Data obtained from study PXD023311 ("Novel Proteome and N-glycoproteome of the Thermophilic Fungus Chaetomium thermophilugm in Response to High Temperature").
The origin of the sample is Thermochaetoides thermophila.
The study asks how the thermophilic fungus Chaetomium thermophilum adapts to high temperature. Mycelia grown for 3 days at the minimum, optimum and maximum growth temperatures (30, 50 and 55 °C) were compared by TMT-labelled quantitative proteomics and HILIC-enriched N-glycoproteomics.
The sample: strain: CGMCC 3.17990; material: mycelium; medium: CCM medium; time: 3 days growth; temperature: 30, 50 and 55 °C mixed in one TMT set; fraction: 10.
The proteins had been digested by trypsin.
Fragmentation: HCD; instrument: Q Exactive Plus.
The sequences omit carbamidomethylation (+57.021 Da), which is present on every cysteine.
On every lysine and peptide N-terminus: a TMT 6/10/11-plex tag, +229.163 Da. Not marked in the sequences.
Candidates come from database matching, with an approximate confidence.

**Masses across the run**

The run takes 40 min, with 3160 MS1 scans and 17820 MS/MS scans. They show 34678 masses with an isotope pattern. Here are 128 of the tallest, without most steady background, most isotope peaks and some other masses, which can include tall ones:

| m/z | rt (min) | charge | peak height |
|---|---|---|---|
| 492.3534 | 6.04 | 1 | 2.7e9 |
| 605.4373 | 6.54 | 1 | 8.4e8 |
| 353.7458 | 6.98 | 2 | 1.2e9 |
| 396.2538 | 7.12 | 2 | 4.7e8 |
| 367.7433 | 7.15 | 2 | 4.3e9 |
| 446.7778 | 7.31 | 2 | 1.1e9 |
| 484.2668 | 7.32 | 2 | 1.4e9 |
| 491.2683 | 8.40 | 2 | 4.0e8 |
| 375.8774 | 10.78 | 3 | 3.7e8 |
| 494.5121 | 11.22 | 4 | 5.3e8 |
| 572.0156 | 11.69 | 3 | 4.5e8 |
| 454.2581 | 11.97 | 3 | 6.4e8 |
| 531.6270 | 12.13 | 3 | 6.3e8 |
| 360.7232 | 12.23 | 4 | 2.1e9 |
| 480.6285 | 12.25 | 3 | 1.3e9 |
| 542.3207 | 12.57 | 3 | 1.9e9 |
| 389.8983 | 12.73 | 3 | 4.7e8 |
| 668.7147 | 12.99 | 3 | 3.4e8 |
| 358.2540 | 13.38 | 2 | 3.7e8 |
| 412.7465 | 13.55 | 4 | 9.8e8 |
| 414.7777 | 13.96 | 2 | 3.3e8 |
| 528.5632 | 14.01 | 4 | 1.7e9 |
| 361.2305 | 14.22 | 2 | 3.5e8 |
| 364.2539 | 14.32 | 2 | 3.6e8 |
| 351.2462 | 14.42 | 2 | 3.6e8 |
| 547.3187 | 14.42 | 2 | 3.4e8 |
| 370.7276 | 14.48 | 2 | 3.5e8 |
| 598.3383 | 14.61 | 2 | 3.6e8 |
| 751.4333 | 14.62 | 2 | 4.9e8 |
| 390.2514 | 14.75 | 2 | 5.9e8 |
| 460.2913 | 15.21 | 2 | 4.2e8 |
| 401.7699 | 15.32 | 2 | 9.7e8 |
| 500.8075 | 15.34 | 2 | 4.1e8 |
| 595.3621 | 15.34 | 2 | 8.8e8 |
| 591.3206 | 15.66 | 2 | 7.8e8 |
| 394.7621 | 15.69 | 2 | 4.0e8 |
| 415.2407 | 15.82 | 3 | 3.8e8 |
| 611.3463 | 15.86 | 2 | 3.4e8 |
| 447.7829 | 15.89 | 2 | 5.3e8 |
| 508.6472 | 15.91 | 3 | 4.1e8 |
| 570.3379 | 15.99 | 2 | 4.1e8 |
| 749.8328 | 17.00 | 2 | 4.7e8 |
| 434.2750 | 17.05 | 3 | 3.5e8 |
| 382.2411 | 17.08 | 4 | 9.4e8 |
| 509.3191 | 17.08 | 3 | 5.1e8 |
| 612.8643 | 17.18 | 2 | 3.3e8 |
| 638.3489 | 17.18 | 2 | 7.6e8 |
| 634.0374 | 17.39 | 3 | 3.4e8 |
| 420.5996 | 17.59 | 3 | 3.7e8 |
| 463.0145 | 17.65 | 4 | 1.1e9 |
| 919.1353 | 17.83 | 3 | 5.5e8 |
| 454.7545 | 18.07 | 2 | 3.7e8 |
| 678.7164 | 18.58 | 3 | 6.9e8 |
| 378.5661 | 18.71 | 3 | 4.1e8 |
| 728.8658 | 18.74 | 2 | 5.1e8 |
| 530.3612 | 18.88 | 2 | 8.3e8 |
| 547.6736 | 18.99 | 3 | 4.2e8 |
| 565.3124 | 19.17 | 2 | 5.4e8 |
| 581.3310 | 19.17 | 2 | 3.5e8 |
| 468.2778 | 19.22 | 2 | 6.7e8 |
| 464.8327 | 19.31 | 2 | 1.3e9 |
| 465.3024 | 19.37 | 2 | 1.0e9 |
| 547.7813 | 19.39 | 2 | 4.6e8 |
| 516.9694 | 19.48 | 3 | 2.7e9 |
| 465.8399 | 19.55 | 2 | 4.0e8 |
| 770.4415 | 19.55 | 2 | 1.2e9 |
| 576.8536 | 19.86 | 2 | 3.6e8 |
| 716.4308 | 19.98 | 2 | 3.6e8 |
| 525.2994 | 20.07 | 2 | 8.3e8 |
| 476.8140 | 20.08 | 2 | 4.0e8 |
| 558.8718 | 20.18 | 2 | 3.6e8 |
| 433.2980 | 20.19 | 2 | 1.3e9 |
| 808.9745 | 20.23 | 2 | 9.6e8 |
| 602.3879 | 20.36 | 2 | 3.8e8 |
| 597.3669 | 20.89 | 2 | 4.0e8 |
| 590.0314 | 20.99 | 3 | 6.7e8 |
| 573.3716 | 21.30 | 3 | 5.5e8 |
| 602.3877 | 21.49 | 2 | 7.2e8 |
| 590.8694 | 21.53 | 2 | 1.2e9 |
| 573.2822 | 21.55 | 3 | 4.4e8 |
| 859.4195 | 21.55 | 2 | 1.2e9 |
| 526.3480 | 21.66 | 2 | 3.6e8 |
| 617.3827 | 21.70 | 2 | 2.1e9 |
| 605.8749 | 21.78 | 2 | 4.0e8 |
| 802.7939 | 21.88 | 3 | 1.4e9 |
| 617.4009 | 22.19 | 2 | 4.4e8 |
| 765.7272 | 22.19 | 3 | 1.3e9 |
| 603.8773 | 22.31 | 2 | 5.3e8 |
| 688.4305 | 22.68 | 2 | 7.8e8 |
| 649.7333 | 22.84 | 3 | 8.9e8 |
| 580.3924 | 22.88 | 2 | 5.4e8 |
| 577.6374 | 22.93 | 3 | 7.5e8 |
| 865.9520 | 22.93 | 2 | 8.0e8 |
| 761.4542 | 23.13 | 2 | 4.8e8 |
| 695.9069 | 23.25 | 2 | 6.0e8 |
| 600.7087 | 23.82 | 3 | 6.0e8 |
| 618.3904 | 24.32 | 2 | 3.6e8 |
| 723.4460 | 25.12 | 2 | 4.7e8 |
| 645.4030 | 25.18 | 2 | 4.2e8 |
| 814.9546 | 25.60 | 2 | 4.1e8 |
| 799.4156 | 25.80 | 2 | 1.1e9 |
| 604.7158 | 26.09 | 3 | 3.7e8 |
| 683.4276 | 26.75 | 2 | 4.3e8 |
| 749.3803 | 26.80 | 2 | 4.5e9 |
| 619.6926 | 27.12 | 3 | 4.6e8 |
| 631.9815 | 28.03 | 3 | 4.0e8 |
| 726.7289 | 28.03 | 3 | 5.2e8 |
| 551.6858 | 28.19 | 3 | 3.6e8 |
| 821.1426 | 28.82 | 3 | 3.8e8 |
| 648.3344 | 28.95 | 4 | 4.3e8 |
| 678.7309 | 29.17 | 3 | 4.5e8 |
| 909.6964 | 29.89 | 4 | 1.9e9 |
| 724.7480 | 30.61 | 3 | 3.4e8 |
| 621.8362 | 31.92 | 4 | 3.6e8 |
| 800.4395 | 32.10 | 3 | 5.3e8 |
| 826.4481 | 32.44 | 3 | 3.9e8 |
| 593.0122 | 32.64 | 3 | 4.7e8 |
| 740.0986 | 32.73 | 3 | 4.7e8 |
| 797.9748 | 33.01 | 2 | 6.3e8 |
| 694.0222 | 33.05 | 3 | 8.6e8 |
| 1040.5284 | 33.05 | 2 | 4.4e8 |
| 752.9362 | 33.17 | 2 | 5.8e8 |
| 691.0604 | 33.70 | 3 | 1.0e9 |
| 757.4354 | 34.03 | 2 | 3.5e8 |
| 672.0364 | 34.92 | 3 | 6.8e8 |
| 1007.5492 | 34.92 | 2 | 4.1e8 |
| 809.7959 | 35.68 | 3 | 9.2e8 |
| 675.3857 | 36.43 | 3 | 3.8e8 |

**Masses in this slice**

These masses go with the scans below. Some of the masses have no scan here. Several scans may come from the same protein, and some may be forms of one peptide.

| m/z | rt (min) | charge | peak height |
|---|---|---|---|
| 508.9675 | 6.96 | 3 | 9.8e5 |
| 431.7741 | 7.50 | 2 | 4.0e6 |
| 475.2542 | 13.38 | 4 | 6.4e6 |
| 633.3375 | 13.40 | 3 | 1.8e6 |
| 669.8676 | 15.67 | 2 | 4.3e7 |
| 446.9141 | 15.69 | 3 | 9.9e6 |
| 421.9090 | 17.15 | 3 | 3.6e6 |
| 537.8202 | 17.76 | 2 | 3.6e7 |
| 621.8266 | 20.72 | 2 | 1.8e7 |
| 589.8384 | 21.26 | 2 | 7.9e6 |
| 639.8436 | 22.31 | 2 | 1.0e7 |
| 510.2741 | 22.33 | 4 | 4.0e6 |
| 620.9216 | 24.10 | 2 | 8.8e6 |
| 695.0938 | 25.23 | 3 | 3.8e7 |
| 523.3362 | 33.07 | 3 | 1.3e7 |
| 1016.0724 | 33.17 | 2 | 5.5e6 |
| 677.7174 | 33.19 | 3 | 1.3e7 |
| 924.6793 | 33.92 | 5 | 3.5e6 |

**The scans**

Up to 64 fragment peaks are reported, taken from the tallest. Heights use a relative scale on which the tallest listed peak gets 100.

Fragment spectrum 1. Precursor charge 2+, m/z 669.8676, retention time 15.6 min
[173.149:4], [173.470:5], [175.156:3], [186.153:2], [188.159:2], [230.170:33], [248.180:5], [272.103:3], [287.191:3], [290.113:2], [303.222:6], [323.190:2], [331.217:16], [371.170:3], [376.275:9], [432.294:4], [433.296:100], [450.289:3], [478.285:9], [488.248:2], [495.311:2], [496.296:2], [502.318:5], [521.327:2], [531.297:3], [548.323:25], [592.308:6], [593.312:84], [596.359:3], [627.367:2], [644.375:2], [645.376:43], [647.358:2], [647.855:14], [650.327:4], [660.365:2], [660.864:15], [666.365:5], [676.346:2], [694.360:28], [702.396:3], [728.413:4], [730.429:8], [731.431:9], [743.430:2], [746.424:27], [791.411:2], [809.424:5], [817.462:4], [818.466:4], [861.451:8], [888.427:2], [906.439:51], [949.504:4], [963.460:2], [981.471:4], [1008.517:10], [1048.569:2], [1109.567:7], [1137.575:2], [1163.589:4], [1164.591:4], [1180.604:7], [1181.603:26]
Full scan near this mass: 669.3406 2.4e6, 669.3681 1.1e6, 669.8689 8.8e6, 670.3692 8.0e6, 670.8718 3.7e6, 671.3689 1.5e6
Sequence: TFDTPN(deam)GK - confident, 99%
Assignments:
| m/z | ion |
|---|---|
| 433.296 | y2 |
| 593.312 | b3 |
| 906.439 | b6 |
| 645.376 | y4 |
| 230.170 | intact tag |
| 694.360 | b4 |
| 746.424 | y5 |
| 548.323 | y3 |
| 331.217 | b1 |
| 660.864 | precursor-H2O^2 |
| 1008.517 | y7 |
| 376.275 | y1 |
| 478.285 | b2 |
| 861.451 | y6 |
| 303.222 | a1 |
| 666.365 | a4 |
| 728.413 | y5-H2O |
| 531.297 | y3-NH3 |
| 450.289 | a2 |
| 963.460 | b7 |
| 888.427 | b6-H2O |
| 676.346 | b4-H2O |
| 323.190 | y4^2 |
| 627.367 | y4-H2O |
| 791.411 | b5 |

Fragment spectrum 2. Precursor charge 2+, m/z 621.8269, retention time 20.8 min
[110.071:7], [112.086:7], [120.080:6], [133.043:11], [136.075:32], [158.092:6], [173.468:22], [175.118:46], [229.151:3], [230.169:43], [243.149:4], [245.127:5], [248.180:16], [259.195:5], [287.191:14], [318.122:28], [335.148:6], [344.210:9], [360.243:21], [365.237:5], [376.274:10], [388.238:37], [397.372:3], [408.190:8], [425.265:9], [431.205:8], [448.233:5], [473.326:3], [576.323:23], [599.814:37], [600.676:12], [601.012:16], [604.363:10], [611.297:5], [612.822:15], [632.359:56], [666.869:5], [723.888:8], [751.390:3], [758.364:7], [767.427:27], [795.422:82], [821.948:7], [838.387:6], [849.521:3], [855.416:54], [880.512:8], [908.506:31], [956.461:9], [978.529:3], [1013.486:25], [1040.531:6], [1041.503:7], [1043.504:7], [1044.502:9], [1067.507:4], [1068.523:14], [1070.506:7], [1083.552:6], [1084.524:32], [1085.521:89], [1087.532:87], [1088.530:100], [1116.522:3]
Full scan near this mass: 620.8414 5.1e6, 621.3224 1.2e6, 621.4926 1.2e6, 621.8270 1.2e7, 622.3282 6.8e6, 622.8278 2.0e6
Sequence: GTPFYICR - confident, 99%
Assignments:
| m/z | ion |
|---|---|
| 795.422 | b5 |
| 632.359 | b4 |
| 855.416 | y6 |
| 175.118 | y1 |
| 230.169 | intact tag |
| 388.238 | b2 |
| 136.075 | immonium Y |
| 908.506 | b6 |
| 318.122 | y2-NH3 |
| 767.427 | a5 |
| 360.243 | a2 |
| 612.822 | precursor-H2O^2 |
| 287.191 | b1 |
| 133.043 | immonium C(cam) |
| 604.363 | a4 |
| 956.461 | y7 |
| 880.512 | a6 |
| 408.190 | int. PFY |
| 431.205 | y3-NH3 |
| 758.364 | y5 |
| 112.086 | immonium R-NH3 |
| 158.092 | y1-NH3 |
| 838.387 | y6-NH3 |
| 335.148 | y2 |
| 120.080 | immonium F |
| 448.233 | y3 |
| 259.195 | a1 |
| 245.127 | int. PF |
| 611.297 | y4 |

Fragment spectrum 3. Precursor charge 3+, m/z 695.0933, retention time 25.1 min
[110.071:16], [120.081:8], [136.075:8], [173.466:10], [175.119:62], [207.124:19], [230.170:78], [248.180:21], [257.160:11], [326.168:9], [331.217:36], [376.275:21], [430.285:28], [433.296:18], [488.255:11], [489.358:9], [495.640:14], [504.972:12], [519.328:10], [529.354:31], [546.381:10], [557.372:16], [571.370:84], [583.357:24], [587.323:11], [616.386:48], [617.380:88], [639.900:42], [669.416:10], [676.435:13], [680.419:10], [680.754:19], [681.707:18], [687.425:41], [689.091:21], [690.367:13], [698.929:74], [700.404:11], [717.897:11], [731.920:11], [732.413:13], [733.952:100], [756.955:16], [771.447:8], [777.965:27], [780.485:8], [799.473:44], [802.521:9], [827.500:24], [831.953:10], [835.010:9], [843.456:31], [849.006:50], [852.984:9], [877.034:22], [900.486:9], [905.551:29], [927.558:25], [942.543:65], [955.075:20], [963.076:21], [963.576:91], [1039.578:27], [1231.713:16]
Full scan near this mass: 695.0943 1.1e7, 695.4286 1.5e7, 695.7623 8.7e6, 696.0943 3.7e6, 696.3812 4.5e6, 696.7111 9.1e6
Sequence: TVVSAPKPIDMVIVR - confident, 99%
Assignments:
| m/z | ion |
|---|---|
| 733.952 | b10^2 |
| 617.380 | y5 |
| 571.370 | b7^2 |
| 230.170 | intact tag |
| 698.929 | y10^2 |
| 942.543 | y8 |
| 175.119 | y1 |
| 849.006 | b12^2 |
| 616.386 | b4 |
| 799.473 | b11^2 |
| 687.425 | b5 |
| 331.217 | b1 |
| 529.354 | b3 |
| 905.551 | b13^2 |
| 430.285 | b2 |
| 777.965 | y12^2 |
| 827.500 | y13^2 |
| 877.034 | y14^2 |
| 689.091 | precursor-H2O^3 |
| 955.075 | b14^2 |
| 732.413 | y6 |
| 676.435 | b9^2 |
| 257.160 | y2-NH3 |
| 669.416 | b5-H2O |
| 326.168 | int. PID |
| 780.485 | int. PKPID |

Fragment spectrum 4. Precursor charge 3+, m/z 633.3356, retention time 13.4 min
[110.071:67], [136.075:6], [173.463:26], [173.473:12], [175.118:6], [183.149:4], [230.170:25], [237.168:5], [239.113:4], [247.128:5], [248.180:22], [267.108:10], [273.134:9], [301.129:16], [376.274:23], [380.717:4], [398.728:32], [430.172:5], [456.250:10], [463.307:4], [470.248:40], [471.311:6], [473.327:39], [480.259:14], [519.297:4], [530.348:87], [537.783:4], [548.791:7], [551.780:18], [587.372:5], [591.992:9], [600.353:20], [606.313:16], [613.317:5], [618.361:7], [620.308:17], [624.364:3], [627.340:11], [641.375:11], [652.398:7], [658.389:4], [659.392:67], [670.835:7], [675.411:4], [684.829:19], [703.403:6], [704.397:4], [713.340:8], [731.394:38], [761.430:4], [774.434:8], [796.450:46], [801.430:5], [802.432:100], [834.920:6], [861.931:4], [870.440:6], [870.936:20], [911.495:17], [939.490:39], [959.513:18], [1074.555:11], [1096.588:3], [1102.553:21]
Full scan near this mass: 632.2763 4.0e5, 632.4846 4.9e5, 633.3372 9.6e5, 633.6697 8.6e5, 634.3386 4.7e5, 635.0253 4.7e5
Sequence: AGLEMAHYHEGPK - confident, 99%
Assignments:
| m/z | ion |
|---|---|
| 802.432 | b6 |
| 530.348 | y3 |
| 659.392 | y4 |
| 110.071 | immonium H |
| 796.450 | y5 |
| 470.248 | b7^2 |
| 939.490 | b7 |
| 473.327 | y2 |
| 731.394 | b5 |
| 398.728 | y5^2 |
| 230.170 | intact tag |
| 376.274 | y1 |
| 1102.553 | b8 |
| 600.353 | b4 |
| 684.829 | b10^2 |
| 959.513 | y6 |
| 551.780 | b8^2 |
| 911.495 | a7 |
| 620.308 | b9^2 |
| 301.129 | int. HY |
| 480.259 | y6^2 |
| 641.375 | y4-H2O |
| 1074.555 | a8 |
| 267.108 | int. HE |
| 273.134 | int. HY-CO |
| 713.340 | b11^2 |
| 774.434 | a6 |
| 548.791 | y7^2 |
| 136.075 | immonium Y |
| 703.403 | a5 |
| 471.311 | b3 |
| 237.168 | y2^2 |
| 430.172 | int. YHE |
| 239.113 | int. HE-CO |

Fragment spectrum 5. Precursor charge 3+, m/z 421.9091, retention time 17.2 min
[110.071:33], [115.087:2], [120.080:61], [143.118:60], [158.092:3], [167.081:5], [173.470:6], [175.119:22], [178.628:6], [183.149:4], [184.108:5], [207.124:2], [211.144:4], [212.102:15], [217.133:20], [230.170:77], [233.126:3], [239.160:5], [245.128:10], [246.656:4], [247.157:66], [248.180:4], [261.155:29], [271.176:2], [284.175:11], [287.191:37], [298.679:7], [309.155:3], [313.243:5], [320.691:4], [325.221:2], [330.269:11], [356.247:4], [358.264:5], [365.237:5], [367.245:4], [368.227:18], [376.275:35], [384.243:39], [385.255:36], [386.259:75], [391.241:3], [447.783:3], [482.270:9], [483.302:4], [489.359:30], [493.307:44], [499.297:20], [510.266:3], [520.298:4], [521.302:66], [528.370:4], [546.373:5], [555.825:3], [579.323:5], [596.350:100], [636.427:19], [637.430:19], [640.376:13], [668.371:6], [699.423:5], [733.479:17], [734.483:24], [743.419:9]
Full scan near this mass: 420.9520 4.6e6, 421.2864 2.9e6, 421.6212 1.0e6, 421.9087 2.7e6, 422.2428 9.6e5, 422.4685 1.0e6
Sequence: GPHFPNPLR - confident, 99%
Assignments:
| m/z | ion |
|---|---|
| 596.350 | y5 |
| 230.170 | intact tag |
| 521.302 | b3 |
| 120.080 | immonium F |
| 493.307 | a3 |
| 384.243 | b2 |
| 287.191 | b1 |
| 385.255 | y3 |
| 110.071 | immonium H |
| 261.155 | b3^2 |
| 175.119 | y1 |
| 217.133 | int. FP-CO |
| 499.297 | y4 |
| 368.227 | y3-NH3 |
| 212.102 | int. PN |
| 640.376 | a4 |
| 245.128 | int. FP |
| 743.419 | y6 |
| 482.270 | y4-NH3 |
| 298.679 | y5^2 |
| 668.371 | b4 |
| 579.323 | y5-NH3 |
| 184.108 | int. PN-CO |
| 183.149 | int. PL-CO |
| 367.245 | y3-H2O |
| 211.144 | int. PL |
| 356.247 | a2 |
| 158.092 | y1-NH3 |
| 309.155 | int. PNP |
| 271.176 | y2-NH3 |

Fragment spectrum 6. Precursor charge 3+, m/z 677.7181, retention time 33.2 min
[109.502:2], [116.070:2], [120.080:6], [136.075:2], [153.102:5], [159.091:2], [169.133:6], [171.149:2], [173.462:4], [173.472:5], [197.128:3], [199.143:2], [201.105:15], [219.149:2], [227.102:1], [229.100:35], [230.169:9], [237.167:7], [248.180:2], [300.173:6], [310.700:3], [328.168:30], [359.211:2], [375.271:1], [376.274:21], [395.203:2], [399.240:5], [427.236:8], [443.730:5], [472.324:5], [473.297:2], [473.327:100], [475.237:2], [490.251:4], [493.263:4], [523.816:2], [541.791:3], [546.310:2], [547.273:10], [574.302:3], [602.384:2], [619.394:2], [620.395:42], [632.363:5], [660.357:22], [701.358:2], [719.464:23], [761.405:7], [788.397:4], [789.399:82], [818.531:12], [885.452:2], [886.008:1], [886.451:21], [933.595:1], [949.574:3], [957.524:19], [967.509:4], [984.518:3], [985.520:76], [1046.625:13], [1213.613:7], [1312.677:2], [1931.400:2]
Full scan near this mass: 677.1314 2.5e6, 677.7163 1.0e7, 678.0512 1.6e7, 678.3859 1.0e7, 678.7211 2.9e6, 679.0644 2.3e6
Sequence: EMGLEPVPMVVFPK - confident, 99%
Assignments:
| m/z | ion |
|---|---|
| 473.327 | y2 |
| 789.399 | b5 |
| 985.520 | b7 |
| 620.395 | y3 |
| 229.100 | int. PM |
| 328.168 | int. VPM |
| 719.464 | y4 |
| 660.357 | b4 |
| 886.451 | b6 |
| 376.274 | y1 |
| 957.524 | a7 |
| 201.105 | int. PM-CO |
| 1046.625 | y7 |
| 818.531 | y5 |
| 547.273 | b3 |
| 230.169 | intact tag |
| 427.236 | int. VPMV |
| 1213.613 | b9 |
| 237.167 | y2^2 |
| 761.405 | a5 |
| 169.133 | int. PV-CO |
| 120.080 | immonium F |
| 632.363 | a4 |
| 967.509 | b7-H2O |
| 490.251 | b2 |
| 949.574 | y6 |
| 310.700 | y3^2 |
| 574.302 | int. PMVVF |
| 197.128 | int. PV |
| 602.384 | y3-H2O |
| 523.816 | y7^2 |
| 359.211 | b1 |
| 1312.677 | b10 |
| 199.143 | int. VV |
| 171.149 | int. VV-CO |
| 227.102 | int. EP |

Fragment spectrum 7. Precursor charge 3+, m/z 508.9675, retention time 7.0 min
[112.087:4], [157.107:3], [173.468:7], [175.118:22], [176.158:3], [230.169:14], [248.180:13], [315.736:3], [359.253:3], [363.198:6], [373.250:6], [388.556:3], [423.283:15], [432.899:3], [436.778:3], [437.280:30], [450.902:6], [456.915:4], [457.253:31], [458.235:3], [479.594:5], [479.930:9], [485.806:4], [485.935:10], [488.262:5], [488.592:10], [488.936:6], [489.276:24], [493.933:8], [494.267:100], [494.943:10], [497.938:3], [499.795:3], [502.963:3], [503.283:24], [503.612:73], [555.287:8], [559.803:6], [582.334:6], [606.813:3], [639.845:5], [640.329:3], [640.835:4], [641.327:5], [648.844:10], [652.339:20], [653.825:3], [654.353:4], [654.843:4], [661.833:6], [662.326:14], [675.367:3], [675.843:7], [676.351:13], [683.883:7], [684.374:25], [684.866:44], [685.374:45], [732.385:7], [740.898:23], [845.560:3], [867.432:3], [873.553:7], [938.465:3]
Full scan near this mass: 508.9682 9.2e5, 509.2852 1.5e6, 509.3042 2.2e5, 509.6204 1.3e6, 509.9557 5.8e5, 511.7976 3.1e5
Sequence: KASQPPPGER - confident, 99%
Assignments:
| m/z | ion |
|---|---|
| 437.280 | b4^2 |
| 175.118 | y1 |
| 652.339 | y6 |
| 230.169 | intact tag |
| 555.287 | y5 |
| 873.553 | b4 |
| 373.250 | b3^2 |
| 485.806 | b5^2 |
| 112.087 | immonium R-NH3 |
| 458.235 | y4 |
| 867.432 | y8 |
| 845.560 | a4 |
| 938.465 | y9 |
| 502.963 | precursor-H2O^3 |
| 157.107 | y1-H2O |

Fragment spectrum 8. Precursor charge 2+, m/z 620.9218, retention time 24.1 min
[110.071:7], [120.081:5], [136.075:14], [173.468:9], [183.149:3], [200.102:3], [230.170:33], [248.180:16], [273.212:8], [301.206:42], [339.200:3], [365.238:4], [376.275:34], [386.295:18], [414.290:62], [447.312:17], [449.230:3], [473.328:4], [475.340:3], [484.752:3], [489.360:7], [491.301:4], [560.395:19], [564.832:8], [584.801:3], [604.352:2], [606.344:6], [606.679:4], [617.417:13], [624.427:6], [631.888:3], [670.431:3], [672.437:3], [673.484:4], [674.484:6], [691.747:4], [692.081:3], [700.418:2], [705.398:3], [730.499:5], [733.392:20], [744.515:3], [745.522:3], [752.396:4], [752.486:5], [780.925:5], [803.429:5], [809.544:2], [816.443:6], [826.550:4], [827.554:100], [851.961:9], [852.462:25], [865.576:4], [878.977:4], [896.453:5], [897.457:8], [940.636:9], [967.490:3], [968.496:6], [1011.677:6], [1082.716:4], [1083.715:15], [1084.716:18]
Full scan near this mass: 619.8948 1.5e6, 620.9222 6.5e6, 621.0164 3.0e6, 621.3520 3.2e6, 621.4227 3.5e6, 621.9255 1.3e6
Sequence: AIPLGAIK - confident, 99%
Assignments:
| m/z | ion |
|---|---|
| 827.554 | y6 |
| 414.290 | b2 |
| 301.206 | b1 |
| 376.275 | y1 |
| 230.170 | intact tag |
| 560.395 | y3 |
| 386.295 | a2 |
| 617.417 | y4 |
| 940.636 | y7 |
| 273.212 | a1 |
| 489.360 | y2 |
| 624.427 | b4 |
| 752.486 | b6 |
| 730.499 | y5 |
| 865.576 | b7 |
| 339.200 | int. PLGA |

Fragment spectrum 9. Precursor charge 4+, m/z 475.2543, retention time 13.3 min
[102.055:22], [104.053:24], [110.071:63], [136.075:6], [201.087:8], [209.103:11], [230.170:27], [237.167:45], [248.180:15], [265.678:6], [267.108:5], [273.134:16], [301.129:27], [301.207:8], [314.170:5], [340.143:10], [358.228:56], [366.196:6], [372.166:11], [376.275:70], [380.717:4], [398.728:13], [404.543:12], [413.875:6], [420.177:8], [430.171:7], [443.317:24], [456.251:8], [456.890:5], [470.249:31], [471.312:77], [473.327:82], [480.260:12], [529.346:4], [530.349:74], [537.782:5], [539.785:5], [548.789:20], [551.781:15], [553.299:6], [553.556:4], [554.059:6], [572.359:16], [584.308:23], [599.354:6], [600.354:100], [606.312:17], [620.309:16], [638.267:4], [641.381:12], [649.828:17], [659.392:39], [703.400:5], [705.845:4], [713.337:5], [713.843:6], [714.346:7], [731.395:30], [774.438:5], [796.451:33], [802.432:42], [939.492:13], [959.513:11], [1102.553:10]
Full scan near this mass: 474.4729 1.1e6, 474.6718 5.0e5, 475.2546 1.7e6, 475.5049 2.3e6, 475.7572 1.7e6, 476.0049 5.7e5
The same neutral mass as scan 4, in a different charge state and at about the same time. Shared peaks include scan 4's y2^2, y3, y4, y5, y5^2, y6, y6^2 and y7^2.
Sequence: AGLEMAHYHEGPK - confident, 99%
Assignments:
| m/z | ion |
|---|---|
| 600.354 | b4 |
| 473.327 | y2 |
| 471.312 | b3 |
| 530.349 | y3 |
| 376.275 | y1 |
| 110.071 | immonium H |
| 358.228 | b2 |
| 237.167 | y2^2 |
| 802.432 | b6 |
| 659.392 | y4 |
| 796.451 | y5 |
| 470.249 | b7^2 |
| 731.395 | b5 |
| 301.129 | int. HY |
| 230.170 | intact tag |
| 104.053 | immonium M |
| 443.317 | a3 |
| 584.308 | y8^2 |
| 102.055 | immonium E |
| 548.789 | y7^2 |
| 649.828 | y9^2 |
| 273.134 | int. HY-CO |
| 572.359 | a4 |
| 620.309 | b9^2 |
| 551.781 | b8^2 |
| 398.728 | y5^2 |
| 939.492 | b7 |
| 480.260 | y6^2 |
| 641.381 | y4-H2O |
| 372.166 | int. AHY |
| 209.103 | int. AH |
| 959.513 | y6 |
| 340.143 | int. MAH |
| 1102.553 | b8 |
| 301.207 | b1 |
| 430.171 | int. YHE |
| 714.346 | y10^2 |
| 265.678 | y3^2 |
| 136.075 | immonium Y |
| 366.196 | y7^3 |
| 413.875 | b9^3 |
| 713.843 | b11^2+i |
| 774.438 | a6 |
| 267.108 | int. HE |
| 539.785 | y7-H2O^2 |
| 703.400 | a5 |
| 456.890 | b10^3 |
| 713.337 | b11^2 |

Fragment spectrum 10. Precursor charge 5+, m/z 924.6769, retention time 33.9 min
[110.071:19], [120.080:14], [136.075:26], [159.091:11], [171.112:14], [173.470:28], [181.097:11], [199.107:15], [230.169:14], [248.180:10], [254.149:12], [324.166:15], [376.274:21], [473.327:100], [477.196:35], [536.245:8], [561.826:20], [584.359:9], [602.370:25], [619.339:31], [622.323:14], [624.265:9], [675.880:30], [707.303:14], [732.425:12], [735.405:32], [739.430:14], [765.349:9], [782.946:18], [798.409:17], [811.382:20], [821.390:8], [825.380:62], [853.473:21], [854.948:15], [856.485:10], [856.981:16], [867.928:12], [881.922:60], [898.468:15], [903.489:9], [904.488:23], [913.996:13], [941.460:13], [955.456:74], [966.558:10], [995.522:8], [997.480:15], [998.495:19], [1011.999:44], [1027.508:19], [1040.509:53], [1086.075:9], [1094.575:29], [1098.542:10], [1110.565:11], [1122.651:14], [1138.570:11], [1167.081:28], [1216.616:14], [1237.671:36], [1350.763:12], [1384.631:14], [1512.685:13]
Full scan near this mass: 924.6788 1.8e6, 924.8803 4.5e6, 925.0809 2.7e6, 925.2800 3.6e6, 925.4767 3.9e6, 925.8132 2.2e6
Sequence: FMNLYEAGGGDQHLFIGPVGVPTYDFTLIN(deam)GVINHEPK - confident, 99%
Assignments:
| m/z | ion |
|---|---|
| 473.327 | y2 |
| 955.456 | b15^2 |
| 825.380 | b13^2 |
| 881.922 | b14^2 |
| 1040.509 | b17^2 |
| 1011.999 | b16^2 |
| 1237.671 | y9 |
| 477.196 | int. PTYD |
| 735.405 | b4 |
| 619.339 | y9^2 |
| 675.880 | y10^2 |
| 1094.575 | y17^2 |
| 1167.081 | b20^2 |
| 136.075 | immonium Y |
| 602.370 | y3 |
| 376.274 | y1 |
| 853.473 | y5 |
| 561.826 | y8^2 |
| 110.071 | immonium H |
| 1027.508 | b6 |
| 782.946 | y12^2 |
| 856.981 | y13^2+i |
| 199.107 | int. PT |
| 898.468 | b5 |
| 1216.616 | b21^2 |
| 230.169 | intact tag |
| 739.430 | y4 |
| 622.323 | b3 |
| 1384.631 | b11 |
| 171.112 | int. IG |
| 120.080 | immonium F |
| 1122.651 | y8 |
| 1512.685 | b12 |
| 913.996 | y14^2 |
| 254.149 | int. GPV |
| 1350.763 | y10 |
| 732.425 | y11^2 |
| 181.097 | int. PT-H2O |
| 1138.570 | b19^2 |
| 966.558 | y6 |
| 856.485 | y13^2 |
| 1098.542 | b7 |
| 584.359 | y3-H2O |
| 624.265 | int. PTYDF |
| 995.522 | y15^2 |

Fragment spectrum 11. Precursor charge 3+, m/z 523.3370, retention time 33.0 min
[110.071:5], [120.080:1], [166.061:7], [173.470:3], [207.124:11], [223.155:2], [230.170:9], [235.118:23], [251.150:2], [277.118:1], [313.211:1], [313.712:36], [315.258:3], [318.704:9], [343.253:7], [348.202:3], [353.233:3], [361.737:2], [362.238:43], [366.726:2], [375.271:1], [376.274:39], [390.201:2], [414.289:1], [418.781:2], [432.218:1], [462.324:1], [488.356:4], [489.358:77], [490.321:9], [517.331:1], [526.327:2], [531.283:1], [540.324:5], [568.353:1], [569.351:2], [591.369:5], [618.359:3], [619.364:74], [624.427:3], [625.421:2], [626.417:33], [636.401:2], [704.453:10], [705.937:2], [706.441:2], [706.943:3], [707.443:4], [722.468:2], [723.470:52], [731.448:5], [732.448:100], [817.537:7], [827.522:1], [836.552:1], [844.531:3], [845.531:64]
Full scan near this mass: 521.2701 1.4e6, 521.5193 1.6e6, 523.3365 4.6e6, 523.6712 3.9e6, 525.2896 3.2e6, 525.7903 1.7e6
Sequence: LFELLPHLK - confident, 99%
Assignments:
| m/z | ion |
|---|---|
| 732.448 | b4 |
| 489.358 | y2 |
| 619.364 | b3 |
| 845.531 | b5 |
| 723.470 | y4 |
| 362.238 | y4^2 |
| 376.274 | y1 |
| 313.712 | y3^2 |
| 626.417 | y3 |
| 235.118 | int. PH |
| 207.124 | int. PH-CO |
| 704.453 | a4 |
| 490.321 | b2 |
| 230.170 | intact tag |
| 343.253 | b1 |
| 817.537 | a5 |
| 591.369 | a3 |
| 540.324 | b7^2 |
| 110.071 | immonium H |
| 315.258 | a1 |
| 348.202 | int. LPH |
| 706.441 | y4-NH3 |
| 251.150 | int. HL |
| 418.781 | y5^2 |
| 223.155 | int. HL-CO |
| 390.201 | int. FEL |
| 277.118 | int. FE |
| 836.552 | y5 |
| 827.522 | b5-H2O |
| 517.331 | precursor-H2O^3 |
| 120.080 | immonium F |
| 462.324 | a2 |

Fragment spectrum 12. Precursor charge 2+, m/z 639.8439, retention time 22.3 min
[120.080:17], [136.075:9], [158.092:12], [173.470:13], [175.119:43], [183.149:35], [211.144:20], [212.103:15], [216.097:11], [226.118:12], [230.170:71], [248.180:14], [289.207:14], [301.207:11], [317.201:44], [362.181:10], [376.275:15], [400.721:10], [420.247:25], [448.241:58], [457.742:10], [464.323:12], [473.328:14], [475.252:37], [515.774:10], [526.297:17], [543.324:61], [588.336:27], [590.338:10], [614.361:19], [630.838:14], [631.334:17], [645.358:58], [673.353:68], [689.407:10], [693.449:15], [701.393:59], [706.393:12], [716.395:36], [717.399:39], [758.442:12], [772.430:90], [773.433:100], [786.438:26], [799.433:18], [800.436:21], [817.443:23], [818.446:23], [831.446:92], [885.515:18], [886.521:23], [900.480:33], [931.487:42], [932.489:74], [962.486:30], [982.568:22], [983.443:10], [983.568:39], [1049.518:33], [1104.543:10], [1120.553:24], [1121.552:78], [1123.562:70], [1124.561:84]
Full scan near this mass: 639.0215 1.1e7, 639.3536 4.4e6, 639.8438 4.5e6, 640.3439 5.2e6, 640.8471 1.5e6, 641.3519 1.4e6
Sequence: SMPQINFGR - confident, 99%
Assignments:
| m/z | ion |
|---|---|
| 831.446 | y7 |
| 230.170 | intact tag |
| 673.353 | b4 |
| 645.358 | a4 |
| 448.241 | b2 |
| 317.201 | b1 |
| 175.119 | y1 |
| 900.480 | b6 |
| 962.486 | y8 |
| 786.438 | b5 |
| 420.247 | a2 |
| 631.334 | precursor-NH3^2 |
| 120.080 | immonium F |
| 630.838 | precursor-H2O^2 |
| 289.207 | a1 |
| 758.442 | a5 |
| 158.092 | y1-NH3 |
| 362.181 | y3-NH3 |

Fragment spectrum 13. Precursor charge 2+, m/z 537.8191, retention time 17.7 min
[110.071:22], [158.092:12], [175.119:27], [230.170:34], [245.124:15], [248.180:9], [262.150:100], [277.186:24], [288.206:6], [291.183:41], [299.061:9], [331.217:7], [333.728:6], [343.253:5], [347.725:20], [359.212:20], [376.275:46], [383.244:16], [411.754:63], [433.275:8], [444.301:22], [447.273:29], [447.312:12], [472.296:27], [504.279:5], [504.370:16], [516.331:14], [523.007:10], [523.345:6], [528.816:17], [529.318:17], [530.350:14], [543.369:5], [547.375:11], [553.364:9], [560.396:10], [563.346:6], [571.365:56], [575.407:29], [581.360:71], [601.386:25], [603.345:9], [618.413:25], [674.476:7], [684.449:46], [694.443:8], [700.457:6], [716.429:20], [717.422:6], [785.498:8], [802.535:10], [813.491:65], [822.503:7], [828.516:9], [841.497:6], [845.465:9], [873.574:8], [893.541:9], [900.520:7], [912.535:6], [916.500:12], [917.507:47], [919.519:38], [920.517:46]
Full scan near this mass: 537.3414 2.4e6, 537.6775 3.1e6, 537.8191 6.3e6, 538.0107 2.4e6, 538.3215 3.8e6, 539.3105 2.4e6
Sequence: ELVLESR - fairly confident, 85%; or another sequence or form - doubtful, 15%
Assignments:
| m/z | ion |
|---|---|
| 262.150 | y2 |
| 813.491 | b5 |
| 571.365 | b3 |
| 684.449 | b4 |
| 230.170 | intact tag |
| 175.119 | y1 |
| 472.296 | b2 |
| 444.301 | a2 |
| 716.429 | y6 |
| 359.212 | b1 |
| 529.318 | precursor-H2O^2+i |
| 528.816 | precursor-H2O^2 |
| 245.124 | y2-NH3 |
| 158.092 | y1-NH3 |
| 603.345 | y5 |
| 785.498 | a5 |
| 331.217 | a1 |
| 900.520 | b6 |
| 543.369 | a3 |
| 504.279 | y4 |

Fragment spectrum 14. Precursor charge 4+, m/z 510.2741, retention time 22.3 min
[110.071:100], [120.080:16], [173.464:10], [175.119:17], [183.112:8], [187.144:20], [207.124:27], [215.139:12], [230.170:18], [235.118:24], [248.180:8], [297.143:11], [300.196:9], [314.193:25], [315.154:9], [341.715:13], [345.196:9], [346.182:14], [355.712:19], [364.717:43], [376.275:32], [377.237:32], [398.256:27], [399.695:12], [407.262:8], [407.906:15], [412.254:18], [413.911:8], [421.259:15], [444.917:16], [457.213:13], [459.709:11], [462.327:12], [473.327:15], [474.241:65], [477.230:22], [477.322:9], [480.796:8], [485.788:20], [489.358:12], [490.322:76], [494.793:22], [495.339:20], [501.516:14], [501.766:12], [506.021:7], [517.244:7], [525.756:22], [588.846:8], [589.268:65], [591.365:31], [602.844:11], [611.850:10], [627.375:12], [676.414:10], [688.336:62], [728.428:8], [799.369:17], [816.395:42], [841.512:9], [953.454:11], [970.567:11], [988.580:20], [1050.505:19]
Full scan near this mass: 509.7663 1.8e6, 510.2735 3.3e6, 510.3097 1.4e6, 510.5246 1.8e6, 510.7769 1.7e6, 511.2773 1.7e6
Sequence: FLHTLFPHQVDQGNR - confident, 99%
Assignments:
| m/z | ion |
|---|---|
| 110.071 | immonium H |
| 490.322 | b2 |
| 474.241 | y4 |
| 589.268 | y5 |
| 688.336 | y6 |
| 364.717 | b4^2 |
| 816.395 | y7 |
| 377.237 | b1 |
| 207.124 | int. PH-CO |
| 314.193 | b3^2 |
| 235.118 | int. PH |
| 525.756 | y9^2 |
| 494.793 | b6^2 |
| 477.230 | y8^2 |
| 485.788 | b6-H2O^2 |
| 988.580 | b6 |
| 187.144 | int. TL-CO |
| 355.712 | b4-H2O^2 |
| 1050.505 | y9 |
| 230.170 | intact tag |
| 412.254 | b5-H2O^2 |
| 175.119 | y1 |
| 799.369 | y7-NH3 |
| 120.080 | immonium F |
| 421.259 | b5^2 |
| 346.182 | y3 |
| 457.213 | y4-NH3 |
| 627.375 | b3 |
| 462.327 | a2 |
| 215.139 | int. TL |
| 399.695 | y7-H2O^2 |
| 953.454 | y8 |
| 970.567 | b6-H2O |
| 602.844 | b8-H2O^2 |
| 611.850 | b8^2 |
| 841.512 | b5 |
| 728.428 | b4 |
| 517.244 | y9-NH3^2 |
| 506.021 | precursor-NH3^4 |

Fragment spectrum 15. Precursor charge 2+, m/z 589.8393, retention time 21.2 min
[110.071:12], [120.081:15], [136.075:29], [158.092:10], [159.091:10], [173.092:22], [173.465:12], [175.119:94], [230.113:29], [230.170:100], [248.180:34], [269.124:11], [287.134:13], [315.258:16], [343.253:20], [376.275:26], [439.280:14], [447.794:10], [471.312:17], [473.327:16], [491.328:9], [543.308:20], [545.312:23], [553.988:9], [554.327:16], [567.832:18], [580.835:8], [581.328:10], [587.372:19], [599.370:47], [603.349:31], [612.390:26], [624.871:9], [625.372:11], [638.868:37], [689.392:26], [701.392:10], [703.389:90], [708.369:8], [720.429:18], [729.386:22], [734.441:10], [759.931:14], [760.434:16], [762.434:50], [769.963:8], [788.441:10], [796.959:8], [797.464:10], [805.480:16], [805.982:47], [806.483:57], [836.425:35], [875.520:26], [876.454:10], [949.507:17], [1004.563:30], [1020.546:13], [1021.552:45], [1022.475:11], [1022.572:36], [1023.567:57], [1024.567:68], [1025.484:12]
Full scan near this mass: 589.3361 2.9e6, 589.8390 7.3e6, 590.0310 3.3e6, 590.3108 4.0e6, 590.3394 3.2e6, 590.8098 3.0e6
Sequence: IQQYLER - confident, 99%
Assignments:
| m/z | ion |
|---|---|
| 230.170 | intact tag |
| 175.119 | y1 |
| 762.434 | b4 |
| 599.370 | b3 |
| 836.425 | y6 |
| 1004.563 | b6 |
| 136.075 | immonium Y |
| 875.520 | b5 |
| 343.253 | b1 |
| 471.312 | b2 |
| 315.258 | a1 |
| 287.134 | y2-NH3 |
| 158.092 | y1-NH3 |
| 734.441 | a4 |
| 581.328 | precursor-NH3^2 |
| 580.835 | precursor-H2O^2 |
| 708.369 | y5 |

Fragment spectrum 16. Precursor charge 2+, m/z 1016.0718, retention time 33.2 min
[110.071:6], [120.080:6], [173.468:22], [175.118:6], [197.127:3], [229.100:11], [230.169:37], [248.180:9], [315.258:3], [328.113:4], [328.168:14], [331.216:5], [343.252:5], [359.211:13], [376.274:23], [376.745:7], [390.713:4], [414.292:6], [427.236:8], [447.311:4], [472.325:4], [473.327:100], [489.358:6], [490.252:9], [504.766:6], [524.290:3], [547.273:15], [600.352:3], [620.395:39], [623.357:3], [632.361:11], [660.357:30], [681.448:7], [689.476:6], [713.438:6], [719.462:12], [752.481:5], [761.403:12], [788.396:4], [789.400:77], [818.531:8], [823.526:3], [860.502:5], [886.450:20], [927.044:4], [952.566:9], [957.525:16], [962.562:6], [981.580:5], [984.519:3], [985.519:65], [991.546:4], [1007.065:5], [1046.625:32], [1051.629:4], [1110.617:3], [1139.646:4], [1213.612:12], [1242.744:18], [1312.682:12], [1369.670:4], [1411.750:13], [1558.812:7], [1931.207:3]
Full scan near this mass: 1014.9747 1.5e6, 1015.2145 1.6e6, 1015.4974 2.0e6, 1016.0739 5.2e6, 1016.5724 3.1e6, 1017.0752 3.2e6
The same neutral mass as scan 6, at another charge and at about the same time. The peaks in common include scan 6's b9, b10, y1, y2, y3, y4, y5 and y7.
Sequence: EMGLEPVPMVVFPK - confident, 99%
Assignments:
| m/z | ion |
|---|---|
| 473.327 | y2 |
| 789.400 | b5 |
| 985.519 | b7 |
| 620.395 | y3 |
| 230.169 | intact tag |
| 1046.625 | y7 |
| 660.357 | b4 |
| 376.274 | y1 |
| 886.450 | b6 |
| 1242.744 | y9 |
| 957.525 | a7 |
| 547.273 | b3 |
| 328.168 | int. VPM |
| 1411.750 | b11 |
| 359.211 | b1 |
| 1213.612 | b9 |
| 719.462 | y4 |
| 1312.682 | b10 |
| 761.403 | a5 |
| 229.100 | int. PM |
| 632.361 | a4 |
| 490.252 | b2 |
| 818.531 | y5 |
| 427.236 | int. VPMV |
| 1558.812 | b12 |
| 120.080 | immonium F |
| 331.216 | a1 |
| 1007.065 | precursor-H2O^2 |
| 524.290 | int. PVPMV |
| 197.127 | int. PV |
| 623.357 | int. PVPMVV |

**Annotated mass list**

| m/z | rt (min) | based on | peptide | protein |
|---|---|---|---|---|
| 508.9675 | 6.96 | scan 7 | KASQPPPGER | NIC96 |
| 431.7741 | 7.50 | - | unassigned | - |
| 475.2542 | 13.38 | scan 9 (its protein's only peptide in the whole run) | AGLEMAHYHEGPK | Glucosamine 6-phosphate N-acetyltransferase (G0S0W3) (rests on one peptide) |
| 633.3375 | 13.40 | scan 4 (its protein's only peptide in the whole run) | AGLEMAHYHEGPK | Glucosamine 6-phosphate N-acetyltransferase (G0S0W3) (rests on one peptide) |
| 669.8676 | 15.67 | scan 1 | TFDTPN(deam)GK | homoisocitrate dehydrogenase (G0SBX6) |
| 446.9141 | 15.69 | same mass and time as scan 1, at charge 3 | TFDTPN(deam)GK | homoisocitrate dehydrogenase (G0SBX6) |
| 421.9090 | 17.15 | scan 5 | GPHFPNPLR | Uroporphyrinogen decarboxylase (G0SBI1) |
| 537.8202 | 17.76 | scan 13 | ELVLESR | NIC96 |
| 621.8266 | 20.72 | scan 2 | GTPFYICR | NIC96 |
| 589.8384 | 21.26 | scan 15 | IQQYLER | Putative cleavage and polyadenylation protein (G0SHT0) |
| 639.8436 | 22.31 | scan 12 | SMPQINFGR | NIC96 |
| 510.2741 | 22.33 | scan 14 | FLHTLFPHQVDQGNR | Myosin-1 (G0SCX1) |
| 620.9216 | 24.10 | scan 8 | AIPLGAIK | Myosin-1 (G0SCX1) |
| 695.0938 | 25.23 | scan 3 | TVVSAPKPIDMVIVR | homoisocitrate dehydrogenase (G0SBX6) |
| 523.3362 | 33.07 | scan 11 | LFELLPHLK | Putative cleavage and polyadenylation protein (G0SHT0) |
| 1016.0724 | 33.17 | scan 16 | EMGLEPVPMVVFPK | Uroporphyrinogen decarboxylase (G0SBI1) |
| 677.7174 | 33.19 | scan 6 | EMGLEPVPMVVFPK | Uroporphyrinogen decarboxylase (G0SBI1) |
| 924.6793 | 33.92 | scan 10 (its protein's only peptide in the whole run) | FMNLYEAGGGDQHLFIGPVGVPTYDFTLIN(deam)GVINHEPK | WSC domain-containing protein (G0S7P0) (rests on one peptide) |

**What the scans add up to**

- Scans 1 and 3: 2 peptides of homoisocitrate dehydrogenase (CTHT_0055150, G0SBX6, Chaetomium thermophilum). These scans cover residues 111-125 and 138-145 of its 359 residues.
- Scans 2, 7, 12 and 13: 4 peptides of Nucleoporin NIC96 (NIC96, G0S024, Chaetomium thermophilum). These scans cover residues 333-342, 416-423, 769-777 and 825-831 of its 1112 residues.
- Scans 5, 6 and 16: 2 peptides of Uroporphyrinogen decarboxylase (CTHT_0053660, G0SBI1, Chaetomium thermophilum). These scans cover residues 102-110 and 250-263 of its 372 residues.
- Scans 8 and 14: 2 peptides of Myosin-1 (CTHT_0058670, G0SCX1, Chaetomium thermophilum). These scans cover residues 561-575 and 864-871 of its 1214 residues.
- Scans 11 and 15: 2 peptides of Putative cleavage and polyadenylation protein (CTHT_0073250, G0SHT0, Chaetomium thermophilum). These scans cover residues 310-316 and 522-530 of its 753 residues.